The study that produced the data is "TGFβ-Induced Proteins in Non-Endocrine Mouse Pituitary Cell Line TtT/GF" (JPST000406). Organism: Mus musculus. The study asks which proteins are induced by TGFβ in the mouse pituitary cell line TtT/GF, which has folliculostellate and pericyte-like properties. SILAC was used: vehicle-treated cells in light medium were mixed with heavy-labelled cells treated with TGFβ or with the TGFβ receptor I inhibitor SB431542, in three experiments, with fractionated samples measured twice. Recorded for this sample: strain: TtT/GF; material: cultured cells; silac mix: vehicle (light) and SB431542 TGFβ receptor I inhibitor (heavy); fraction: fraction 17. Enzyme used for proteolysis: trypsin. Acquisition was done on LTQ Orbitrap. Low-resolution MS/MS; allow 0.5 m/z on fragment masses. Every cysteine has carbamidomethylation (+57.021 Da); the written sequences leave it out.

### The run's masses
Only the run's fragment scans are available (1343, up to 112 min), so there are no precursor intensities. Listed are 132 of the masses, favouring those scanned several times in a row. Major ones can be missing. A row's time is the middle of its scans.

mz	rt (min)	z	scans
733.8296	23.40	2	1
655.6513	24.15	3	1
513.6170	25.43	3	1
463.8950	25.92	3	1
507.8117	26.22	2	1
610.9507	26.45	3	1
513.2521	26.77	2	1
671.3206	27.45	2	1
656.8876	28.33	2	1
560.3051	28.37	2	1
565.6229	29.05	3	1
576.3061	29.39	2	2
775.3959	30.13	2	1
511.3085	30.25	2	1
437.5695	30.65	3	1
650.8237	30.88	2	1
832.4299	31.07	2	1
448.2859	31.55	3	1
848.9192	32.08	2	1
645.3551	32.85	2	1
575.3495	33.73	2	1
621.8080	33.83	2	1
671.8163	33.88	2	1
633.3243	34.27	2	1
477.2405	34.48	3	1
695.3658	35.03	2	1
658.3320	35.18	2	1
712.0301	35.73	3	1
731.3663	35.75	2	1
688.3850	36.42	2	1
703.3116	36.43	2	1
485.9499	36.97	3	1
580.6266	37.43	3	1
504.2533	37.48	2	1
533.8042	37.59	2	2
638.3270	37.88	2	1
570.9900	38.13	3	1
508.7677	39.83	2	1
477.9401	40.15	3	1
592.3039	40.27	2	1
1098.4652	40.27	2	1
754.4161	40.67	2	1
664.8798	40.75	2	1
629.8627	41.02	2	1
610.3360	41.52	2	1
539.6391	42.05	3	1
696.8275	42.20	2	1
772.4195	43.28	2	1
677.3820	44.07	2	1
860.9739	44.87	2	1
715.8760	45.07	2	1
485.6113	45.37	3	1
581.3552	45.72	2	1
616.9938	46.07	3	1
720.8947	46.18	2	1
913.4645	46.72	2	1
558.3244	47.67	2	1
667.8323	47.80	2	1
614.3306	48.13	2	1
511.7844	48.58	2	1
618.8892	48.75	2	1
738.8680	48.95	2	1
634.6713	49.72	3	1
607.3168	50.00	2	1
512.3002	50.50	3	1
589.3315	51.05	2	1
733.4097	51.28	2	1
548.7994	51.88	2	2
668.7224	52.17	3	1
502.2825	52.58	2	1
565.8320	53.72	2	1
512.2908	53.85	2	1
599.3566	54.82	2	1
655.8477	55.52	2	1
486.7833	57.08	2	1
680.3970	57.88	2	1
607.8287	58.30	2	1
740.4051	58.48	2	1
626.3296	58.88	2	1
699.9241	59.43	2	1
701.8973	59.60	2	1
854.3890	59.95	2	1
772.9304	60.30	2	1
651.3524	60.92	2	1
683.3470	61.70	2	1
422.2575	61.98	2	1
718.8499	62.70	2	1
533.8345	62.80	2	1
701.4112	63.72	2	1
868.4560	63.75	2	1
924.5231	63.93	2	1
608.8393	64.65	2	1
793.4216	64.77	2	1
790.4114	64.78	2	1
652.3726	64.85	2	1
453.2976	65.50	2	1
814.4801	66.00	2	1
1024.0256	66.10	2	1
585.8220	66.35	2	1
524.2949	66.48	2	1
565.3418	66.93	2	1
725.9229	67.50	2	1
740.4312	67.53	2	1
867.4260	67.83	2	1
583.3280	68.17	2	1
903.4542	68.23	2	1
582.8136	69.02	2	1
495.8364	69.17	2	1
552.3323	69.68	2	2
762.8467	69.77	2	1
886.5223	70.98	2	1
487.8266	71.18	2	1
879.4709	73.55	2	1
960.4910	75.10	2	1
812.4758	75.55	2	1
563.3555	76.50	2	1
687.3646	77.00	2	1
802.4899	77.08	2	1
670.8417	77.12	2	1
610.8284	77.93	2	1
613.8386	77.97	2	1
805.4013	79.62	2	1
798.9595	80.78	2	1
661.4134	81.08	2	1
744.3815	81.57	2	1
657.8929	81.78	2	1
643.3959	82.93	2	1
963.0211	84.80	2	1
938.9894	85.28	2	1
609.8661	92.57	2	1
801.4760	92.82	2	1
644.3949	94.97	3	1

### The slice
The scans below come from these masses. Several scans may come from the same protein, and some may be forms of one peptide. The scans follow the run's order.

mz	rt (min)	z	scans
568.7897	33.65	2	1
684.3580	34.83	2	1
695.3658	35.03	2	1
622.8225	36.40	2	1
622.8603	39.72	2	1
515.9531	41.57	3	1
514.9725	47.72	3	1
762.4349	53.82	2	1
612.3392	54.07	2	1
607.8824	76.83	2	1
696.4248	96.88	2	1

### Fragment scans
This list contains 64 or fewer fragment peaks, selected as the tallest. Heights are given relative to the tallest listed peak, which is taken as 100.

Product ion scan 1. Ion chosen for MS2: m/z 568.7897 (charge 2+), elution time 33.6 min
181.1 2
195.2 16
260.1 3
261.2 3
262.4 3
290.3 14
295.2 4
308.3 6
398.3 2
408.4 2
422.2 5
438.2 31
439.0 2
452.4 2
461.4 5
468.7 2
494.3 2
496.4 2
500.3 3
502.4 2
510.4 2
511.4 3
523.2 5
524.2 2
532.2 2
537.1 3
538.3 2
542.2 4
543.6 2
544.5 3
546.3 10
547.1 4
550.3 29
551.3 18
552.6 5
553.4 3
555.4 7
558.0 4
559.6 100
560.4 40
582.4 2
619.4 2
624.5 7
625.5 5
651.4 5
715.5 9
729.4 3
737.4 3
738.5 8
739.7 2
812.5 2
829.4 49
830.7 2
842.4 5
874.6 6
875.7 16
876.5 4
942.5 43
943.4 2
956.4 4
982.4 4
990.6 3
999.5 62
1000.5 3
Peptide: HGINCFINR(+6.02) (confident)
Fragment annotation: p-H2O^2+ 559.6, y8 999.5, y6 829.4, y7 942.5, b2 195.2, b3-H2O 290.3, y5 715.5, y4 555.4, b3 308.3, b7 842.4, b4 422.2, y2 295.2, b6 729.4, y8^2+ 500.3, y8 isotope 1000.5, y7 isotope 943.4, y3 408.4, b5 582.4, y1 181.1

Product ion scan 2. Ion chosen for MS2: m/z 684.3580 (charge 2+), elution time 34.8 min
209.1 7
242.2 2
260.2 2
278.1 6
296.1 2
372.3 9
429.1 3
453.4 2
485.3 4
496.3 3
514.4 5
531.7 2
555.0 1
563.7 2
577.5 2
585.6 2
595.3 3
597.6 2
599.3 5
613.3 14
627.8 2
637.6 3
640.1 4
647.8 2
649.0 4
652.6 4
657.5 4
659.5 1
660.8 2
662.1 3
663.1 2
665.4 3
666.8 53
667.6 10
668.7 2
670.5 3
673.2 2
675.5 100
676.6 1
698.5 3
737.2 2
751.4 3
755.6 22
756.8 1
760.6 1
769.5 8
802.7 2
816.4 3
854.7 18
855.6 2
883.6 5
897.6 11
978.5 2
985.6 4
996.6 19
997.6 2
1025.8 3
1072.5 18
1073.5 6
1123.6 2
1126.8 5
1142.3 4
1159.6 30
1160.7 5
Peptide: AHSSMVGVNLPQK (confident)
Fragment annotation: p-H2O^2+ 675.5, y11 1159.6, y7 755.6, b10 996.6, y10 1072.5, y8 854.7, b6 613.3, y3 372.3, b8 769.5, b2 209.1, y10 isotope 1073.5, b3-H2O 278.1, b9 883.6, y11 isotope 1160.7, y5 599.3, b5 514.4, y4 485.3, y9 985.6, y12^2+ 649.0, b6-H2O 595.3, b5-H2O 496.3, b7 670.5, y6 698.5, b8-H2O 751.4, b3 296.1, b10-H2O 978.5, b10 isotope 997.6, y8 isotope 855.6

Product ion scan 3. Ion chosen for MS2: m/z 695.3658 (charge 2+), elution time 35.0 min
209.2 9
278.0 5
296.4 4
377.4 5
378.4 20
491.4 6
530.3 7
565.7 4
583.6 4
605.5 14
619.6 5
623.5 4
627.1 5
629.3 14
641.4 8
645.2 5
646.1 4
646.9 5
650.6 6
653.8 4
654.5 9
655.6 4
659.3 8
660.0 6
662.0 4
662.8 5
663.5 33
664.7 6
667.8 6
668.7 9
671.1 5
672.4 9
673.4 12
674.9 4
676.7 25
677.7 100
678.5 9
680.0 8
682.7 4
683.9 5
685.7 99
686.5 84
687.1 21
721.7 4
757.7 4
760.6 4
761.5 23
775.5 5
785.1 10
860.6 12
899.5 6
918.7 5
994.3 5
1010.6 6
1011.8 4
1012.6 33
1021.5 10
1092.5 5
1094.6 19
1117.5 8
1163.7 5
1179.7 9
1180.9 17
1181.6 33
Against scan 2, this peptide measures about 22.02 Da heavier. Shared peaks include that scan's b2 and b3. Moved by the same mass, divided by the ion's charge: that scan's y10 to 1094.6, y11 to 1181.6, y12^2+ to 660.0.
Peptide: AHSSM(+15.99)VGVNLPQK(+6.02) (confident)
Fragment annotation: p-H2O^2+ 686.5, b10 1012.6, y11 1181.6, y7 761.5, y3 378.4, y10 1094.6, y5 605.5, b6 629.3, y8 860.6, b2 209.2, b5 530.3, b9 899.5, y12^2+ 660.0, y4 491.4, b3-H2O 278.0, y11-H2O 1163.7, b11-NH3 1092.5, b3 296.4

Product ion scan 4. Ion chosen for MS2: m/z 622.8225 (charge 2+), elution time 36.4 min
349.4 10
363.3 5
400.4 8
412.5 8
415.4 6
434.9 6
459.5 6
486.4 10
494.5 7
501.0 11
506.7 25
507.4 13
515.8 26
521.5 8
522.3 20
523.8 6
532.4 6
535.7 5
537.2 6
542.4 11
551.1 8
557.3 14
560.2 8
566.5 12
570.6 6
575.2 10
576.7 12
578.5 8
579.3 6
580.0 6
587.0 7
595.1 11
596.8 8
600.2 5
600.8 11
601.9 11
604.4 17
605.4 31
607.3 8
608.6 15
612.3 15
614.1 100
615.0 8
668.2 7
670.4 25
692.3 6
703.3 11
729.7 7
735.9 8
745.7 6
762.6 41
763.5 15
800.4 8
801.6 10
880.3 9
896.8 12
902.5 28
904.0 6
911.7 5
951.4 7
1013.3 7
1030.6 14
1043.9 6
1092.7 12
Peptide: TLQTMQNFQK(+6.02) (confident)
Fragment annotation: p-H2O^2+ 614.1, y7 902.5, y8^2+ 515.8, y5 670.4, b5-H2O 557.3, y8 1030.6, b9 1092.7, y4 542.4, b6 703.3, b5 575.2, y6 801.6, b7-NH3 800.4

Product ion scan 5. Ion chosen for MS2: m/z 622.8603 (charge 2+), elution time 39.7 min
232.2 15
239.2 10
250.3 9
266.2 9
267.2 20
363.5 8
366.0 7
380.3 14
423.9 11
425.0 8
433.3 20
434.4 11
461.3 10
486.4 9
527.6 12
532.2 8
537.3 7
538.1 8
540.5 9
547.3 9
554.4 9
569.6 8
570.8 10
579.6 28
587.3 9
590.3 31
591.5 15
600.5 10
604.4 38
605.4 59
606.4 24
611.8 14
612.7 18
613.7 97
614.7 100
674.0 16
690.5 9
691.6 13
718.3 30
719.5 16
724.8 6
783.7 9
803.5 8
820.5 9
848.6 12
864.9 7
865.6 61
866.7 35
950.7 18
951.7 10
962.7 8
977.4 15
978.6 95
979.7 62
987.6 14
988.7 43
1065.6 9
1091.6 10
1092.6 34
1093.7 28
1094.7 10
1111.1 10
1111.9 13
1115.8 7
Peptide: R(+6.02)QGLEQFINK(+6.02) (confident)
Fragment annotation: p-NH3^2+ 614.7, p-H2O^2+ 613.7, b8 978.6, b8 isotope 979.7, b7 865.6, b7 isotope 866.7, b9 1092.6, b5 590.3, b6 718.3, b9 isotope 1093.7, a4 433.3, y2 267.2, b6 isotope 719.5, b5 isotope 591.5, y3 380.3, b7-NH3 848.6, b4 461.3, a6 690.5, y9-NH3 1065.6

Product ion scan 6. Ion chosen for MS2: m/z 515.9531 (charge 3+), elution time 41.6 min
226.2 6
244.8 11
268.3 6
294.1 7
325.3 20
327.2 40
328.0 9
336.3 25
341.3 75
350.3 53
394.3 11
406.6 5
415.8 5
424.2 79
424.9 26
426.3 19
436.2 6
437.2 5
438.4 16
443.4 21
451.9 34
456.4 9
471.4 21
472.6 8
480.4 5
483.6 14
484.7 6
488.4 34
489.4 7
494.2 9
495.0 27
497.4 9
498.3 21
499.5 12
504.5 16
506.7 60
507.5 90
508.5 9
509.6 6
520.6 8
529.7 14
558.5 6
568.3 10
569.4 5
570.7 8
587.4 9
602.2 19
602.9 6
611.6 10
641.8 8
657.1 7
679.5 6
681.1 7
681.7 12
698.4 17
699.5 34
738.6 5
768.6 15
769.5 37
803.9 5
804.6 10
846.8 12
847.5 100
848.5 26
Peptide: EK(+6.02)PQPIPYVYGSR(+6.02) (confident)
Fragment annotation: y7 847.5, y7^2+ 424.2, b6-H2O^2+ 341.3, b6^2+ 350.3, b6 699.5, y4 488.4, y7 isotope 848.5, y3 325.3, y9^2+ or b9^2+ 529.7, y4^2+ 244.8, b10^2+ 611.6, y5 587.4, y11^2+ 641.8, y2 268.3, b8^2+ 480.4

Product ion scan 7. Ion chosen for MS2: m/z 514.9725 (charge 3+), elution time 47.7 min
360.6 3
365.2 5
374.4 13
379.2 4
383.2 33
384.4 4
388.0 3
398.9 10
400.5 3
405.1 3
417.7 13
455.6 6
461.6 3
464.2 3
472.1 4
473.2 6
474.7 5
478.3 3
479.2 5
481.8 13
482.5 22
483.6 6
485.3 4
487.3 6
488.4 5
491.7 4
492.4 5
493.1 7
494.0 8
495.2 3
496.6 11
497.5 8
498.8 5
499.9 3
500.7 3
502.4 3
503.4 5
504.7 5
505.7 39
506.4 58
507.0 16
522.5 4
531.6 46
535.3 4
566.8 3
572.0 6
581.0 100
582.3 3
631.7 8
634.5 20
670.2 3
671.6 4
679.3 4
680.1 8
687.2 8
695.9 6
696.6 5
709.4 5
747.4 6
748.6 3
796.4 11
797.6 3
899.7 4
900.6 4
Peptide: R(+6.02)QPVFISQVVTEK(+6.02) (confident)
Fragment annotation: b10^2+ 581.0, b9^2+ 531.6, y3 383.2, b5 634.5, b8^2+ 481.8, b7^2+ 417.7, b6^2+ 374.4, y7 796.4, y7^2+ 398.9, b6 747.4, b4 487.3, y6 709.4, y3 isotope 384.4, b6 isotope 748.6, y7 isotope 797.6

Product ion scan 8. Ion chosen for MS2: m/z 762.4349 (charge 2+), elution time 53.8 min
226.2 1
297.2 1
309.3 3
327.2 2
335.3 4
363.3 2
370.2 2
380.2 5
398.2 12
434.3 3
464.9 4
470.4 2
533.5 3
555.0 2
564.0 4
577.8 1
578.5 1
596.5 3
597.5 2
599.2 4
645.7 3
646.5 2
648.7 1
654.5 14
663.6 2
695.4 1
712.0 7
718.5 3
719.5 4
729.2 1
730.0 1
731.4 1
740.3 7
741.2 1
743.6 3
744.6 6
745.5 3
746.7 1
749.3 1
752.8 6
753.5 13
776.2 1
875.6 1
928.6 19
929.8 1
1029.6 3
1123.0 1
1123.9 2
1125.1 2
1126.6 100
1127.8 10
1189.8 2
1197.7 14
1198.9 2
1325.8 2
Peptide: TPQAPTPANLVVGPR(+6.02) (confident)
Fragment annotation: y11 1126.6, y9 928.6, y13-H2O^2+ 654.5, y12 1197.7, p-H2O^2+ 753.5, b4 398.2, y11 isotope 1127.8, y14^2+ 712.0, b4-H2O 380.2, y11^2+ 564.0, y9^2+ 464.9, y3 335.3, y4 434.3, y10 1029.6, y5 533.5, y7-NH3 743.6, b6 596.5, a4 370.2, y12 isotope 1198.9, b3 327.2, y9 isotope 929.8

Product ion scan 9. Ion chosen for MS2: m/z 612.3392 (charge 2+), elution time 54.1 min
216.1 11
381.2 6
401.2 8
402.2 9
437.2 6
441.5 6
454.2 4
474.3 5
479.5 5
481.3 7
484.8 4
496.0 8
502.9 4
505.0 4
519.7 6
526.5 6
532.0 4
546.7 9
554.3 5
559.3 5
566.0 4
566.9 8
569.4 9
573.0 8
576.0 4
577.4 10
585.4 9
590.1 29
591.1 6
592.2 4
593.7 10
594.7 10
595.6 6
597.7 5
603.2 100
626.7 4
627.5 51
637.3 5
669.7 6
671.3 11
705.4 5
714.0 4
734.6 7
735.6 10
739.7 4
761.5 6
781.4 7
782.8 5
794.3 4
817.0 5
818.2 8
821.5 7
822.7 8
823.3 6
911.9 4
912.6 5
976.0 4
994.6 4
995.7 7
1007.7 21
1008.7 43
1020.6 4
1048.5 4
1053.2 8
Peptide: SQWSPALTISK(+6.02) (probable)
Fragment annotation: p-H2O^2+ 603.2, y9 1008.7, b2 216.1, y7 735.6, b3 402.2, y8 822.7, y4 454.2

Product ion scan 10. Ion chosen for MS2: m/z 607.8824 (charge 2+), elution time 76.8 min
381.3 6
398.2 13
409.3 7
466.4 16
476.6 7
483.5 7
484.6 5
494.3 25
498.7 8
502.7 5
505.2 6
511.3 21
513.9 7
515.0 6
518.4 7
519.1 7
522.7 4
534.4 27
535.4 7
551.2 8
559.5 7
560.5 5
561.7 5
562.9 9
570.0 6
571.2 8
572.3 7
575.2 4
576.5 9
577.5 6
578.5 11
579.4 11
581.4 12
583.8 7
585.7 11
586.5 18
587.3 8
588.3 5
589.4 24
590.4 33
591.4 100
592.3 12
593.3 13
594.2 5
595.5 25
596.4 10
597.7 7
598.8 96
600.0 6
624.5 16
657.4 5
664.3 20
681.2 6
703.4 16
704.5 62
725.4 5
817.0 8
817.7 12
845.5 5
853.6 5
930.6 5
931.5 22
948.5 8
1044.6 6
Peptide: LGINLLGGPLGGK(+6.02) (confident)
Fragment annotation: y7 591.4, p-H2O^2+ 598.8, y8 704.5, y6 534.4, b5-NH3 494.3, y10 931.5, b5 511.3, y10^2+ 466.4, b6 624.5, b4 398.2, y7 isotope 592.3, y9 or b9-H2O 817.7, y9^2+ 409.3, a5 483.5, y6 isotope 535.4, b4-NH3 381.3, b10-H2O 930.6

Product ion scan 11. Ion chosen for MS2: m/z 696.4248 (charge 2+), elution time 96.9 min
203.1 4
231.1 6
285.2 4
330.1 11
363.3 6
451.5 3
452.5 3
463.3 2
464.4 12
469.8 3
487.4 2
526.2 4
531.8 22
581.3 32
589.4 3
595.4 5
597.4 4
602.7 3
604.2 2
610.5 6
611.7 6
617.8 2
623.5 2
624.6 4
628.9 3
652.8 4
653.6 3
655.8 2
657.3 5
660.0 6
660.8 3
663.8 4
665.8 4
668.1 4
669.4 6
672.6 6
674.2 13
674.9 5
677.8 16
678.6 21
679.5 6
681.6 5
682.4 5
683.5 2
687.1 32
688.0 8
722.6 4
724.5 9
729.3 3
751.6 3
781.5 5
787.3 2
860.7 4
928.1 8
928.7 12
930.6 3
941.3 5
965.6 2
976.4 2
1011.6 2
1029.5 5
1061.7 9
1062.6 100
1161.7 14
Peptide: MVVPVAALFTPLK(+6.02) (confident)
Fragment annotation: y10 1062.6, y11^2+ 581.3, p-H2O^2+ 687.1, y10^2+ 531.8, y11 1161.7, y4 464.4, b9 928.7, b3 330.1, y6 724.5, b2 231.1, y3 363.3, b8 781.5, a2 203.1, b6 597.4, b10-H2O 1011.6, y9 965.6

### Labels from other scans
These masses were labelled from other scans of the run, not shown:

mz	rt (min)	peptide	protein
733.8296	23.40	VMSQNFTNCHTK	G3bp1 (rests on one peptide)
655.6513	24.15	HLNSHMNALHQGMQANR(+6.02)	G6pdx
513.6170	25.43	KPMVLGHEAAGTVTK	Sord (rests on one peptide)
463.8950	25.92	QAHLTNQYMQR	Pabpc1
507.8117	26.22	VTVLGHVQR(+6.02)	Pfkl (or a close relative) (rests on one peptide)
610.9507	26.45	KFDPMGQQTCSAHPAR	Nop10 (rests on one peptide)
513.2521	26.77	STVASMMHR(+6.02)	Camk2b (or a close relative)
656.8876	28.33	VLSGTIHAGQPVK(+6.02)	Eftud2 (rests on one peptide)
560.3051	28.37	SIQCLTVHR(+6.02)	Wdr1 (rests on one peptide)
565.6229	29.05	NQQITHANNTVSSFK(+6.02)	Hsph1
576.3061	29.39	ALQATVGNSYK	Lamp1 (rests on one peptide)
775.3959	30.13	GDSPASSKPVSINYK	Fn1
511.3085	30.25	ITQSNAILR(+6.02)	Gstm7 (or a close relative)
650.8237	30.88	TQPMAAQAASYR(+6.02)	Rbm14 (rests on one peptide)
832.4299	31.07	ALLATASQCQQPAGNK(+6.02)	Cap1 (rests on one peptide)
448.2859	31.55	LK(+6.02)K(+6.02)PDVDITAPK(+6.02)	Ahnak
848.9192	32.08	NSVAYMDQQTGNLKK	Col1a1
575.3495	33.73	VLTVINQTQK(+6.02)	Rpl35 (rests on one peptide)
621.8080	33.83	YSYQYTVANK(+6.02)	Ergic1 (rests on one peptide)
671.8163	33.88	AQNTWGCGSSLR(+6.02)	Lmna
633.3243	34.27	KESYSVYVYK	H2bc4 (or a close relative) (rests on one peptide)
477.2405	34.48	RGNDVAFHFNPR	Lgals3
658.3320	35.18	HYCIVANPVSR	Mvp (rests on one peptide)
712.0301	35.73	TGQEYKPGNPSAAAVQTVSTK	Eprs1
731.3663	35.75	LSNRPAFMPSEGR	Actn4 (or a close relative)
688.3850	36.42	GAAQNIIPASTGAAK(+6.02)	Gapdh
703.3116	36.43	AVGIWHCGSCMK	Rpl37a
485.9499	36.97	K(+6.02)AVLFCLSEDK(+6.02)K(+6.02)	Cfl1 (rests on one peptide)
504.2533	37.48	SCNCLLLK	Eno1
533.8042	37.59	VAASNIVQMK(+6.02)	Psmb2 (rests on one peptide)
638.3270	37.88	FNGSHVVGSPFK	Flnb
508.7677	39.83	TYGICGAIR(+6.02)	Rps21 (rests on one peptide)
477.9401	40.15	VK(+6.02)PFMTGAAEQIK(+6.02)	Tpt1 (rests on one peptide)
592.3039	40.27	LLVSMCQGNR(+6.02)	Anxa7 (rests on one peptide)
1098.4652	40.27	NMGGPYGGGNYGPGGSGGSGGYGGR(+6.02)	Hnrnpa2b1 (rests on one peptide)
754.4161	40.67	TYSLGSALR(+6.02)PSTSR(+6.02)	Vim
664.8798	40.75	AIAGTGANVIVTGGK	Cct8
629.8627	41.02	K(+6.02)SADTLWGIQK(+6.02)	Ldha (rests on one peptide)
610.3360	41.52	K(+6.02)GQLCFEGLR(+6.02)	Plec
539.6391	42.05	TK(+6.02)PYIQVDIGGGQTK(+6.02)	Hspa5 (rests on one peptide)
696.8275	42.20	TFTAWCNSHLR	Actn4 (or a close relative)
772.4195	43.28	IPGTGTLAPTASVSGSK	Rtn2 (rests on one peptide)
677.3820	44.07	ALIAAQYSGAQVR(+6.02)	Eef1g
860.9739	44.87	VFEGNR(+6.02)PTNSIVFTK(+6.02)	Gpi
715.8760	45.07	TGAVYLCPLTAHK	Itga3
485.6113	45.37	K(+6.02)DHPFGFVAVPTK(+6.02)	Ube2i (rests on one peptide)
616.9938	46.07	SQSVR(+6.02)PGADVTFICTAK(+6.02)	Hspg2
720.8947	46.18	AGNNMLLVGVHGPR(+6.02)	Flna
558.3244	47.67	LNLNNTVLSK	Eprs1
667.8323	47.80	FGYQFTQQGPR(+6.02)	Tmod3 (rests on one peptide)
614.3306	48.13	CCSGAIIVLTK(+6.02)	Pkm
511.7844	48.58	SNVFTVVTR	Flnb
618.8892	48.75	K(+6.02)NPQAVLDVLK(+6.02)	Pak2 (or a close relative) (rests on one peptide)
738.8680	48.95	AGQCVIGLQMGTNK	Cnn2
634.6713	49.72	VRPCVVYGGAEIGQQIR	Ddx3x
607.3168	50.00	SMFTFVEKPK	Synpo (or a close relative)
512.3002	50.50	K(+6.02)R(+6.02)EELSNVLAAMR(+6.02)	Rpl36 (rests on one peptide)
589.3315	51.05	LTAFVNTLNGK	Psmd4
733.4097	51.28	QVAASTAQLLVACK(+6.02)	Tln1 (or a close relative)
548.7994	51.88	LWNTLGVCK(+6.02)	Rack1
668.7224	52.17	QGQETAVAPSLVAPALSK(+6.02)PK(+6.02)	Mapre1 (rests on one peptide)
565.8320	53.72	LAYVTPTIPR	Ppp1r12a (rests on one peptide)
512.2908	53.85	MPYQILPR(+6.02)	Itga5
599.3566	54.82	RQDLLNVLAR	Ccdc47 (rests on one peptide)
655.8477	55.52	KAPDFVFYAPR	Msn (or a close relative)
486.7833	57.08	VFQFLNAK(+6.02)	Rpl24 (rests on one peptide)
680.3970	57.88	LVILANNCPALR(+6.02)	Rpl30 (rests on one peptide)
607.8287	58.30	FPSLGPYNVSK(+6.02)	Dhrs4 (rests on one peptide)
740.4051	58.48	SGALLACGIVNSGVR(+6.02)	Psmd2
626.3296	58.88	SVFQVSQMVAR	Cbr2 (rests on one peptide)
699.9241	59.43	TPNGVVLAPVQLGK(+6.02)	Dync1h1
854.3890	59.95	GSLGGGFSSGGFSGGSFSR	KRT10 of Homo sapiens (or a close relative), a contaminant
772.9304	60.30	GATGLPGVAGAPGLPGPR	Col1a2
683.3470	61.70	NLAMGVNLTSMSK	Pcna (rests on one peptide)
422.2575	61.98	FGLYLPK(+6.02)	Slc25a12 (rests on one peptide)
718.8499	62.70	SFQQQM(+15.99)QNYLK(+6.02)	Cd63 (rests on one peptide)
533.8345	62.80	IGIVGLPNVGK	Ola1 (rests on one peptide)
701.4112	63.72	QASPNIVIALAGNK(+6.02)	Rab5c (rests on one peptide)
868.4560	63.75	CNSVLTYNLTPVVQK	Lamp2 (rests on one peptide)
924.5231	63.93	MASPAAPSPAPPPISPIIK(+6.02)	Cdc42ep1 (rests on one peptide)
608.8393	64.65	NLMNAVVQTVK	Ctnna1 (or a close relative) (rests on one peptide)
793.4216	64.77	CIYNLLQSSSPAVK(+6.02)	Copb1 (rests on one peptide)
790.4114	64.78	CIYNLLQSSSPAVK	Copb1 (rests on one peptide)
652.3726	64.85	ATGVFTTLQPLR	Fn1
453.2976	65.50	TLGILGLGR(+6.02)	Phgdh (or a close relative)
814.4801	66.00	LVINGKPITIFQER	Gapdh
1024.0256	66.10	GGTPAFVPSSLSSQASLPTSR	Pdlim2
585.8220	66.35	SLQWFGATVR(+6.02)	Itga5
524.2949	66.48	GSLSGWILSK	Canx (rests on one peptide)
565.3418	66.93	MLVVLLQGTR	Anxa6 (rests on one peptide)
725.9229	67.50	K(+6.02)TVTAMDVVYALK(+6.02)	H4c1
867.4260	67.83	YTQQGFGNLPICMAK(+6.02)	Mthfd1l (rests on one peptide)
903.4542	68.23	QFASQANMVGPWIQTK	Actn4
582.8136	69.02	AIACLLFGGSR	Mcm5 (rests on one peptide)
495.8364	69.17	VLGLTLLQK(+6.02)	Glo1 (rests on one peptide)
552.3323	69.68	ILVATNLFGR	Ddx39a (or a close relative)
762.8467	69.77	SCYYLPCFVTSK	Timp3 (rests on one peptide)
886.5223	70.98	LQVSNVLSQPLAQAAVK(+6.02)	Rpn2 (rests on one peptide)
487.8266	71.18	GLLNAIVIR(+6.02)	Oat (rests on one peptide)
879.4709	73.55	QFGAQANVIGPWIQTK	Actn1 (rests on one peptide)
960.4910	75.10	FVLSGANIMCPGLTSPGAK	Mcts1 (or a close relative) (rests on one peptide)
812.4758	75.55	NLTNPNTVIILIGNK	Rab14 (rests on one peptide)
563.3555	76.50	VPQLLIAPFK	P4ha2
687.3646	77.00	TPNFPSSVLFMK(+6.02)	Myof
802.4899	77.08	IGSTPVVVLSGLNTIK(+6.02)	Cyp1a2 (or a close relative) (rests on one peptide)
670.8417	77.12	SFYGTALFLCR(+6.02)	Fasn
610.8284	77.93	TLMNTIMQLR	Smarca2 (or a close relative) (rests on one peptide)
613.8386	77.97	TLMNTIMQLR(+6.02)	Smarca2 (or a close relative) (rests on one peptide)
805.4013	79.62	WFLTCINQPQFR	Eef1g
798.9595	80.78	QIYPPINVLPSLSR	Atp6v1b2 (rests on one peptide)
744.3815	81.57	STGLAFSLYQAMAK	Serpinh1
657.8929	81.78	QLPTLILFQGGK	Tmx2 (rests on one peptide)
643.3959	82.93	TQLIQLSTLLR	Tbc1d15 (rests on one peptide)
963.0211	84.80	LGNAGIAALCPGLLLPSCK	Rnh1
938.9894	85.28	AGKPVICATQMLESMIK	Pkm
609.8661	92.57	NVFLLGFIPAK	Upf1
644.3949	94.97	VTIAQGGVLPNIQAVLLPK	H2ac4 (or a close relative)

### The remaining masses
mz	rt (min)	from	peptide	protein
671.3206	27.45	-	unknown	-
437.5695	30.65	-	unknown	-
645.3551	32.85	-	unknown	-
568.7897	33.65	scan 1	HGINCFINR(+6.02)	Cct2
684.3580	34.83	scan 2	AHSSMVGVNLPQK	Pgk1
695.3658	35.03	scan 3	AHSSM(+15.99)VGVNLPQK(+6.02)	Pgk1
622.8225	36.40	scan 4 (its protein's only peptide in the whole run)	TLQTMQNFQK(+6.02)	Chmp2b (rests on one peptide)
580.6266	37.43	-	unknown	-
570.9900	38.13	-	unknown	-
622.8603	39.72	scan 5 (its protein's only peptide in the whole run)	R(+6.02)QGLEQFINK(+6.02)	Snx12 (rests on one peptide)
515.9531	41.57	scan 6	EK(+6.02)PQPIPYVYGSR(+6.02)	G6pdx
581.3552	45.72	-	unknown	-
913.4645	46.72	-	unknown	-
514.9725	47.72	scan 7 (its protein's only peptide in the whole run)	R(+6.02)QPVFISQVVTEK(+6.02)	Sec31a (rests on one peptide)
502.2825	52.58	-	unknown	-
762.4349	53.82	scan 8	TPQAPTPANLVVGPR(+6.02)	Srrm2
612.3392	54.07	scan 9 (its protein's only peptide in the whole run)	SQWSPALTISK(+6.02)	Ube2d2 (or a close relative) (rests on one peptide)
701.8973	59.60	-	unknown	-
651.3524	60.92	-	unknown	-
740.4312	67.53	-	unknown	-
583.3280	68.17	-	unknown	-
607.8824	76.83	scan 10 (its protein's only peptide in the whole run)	LGINLLGGPLGGK(+6.02)	Nek9 (rests on one peptide)
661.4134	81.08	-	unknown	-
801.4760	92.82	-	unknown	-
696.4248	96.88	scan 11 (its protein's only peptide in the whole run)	MVVPVAALFTPLK(+6.02)	Sec23a (rests on one peptide)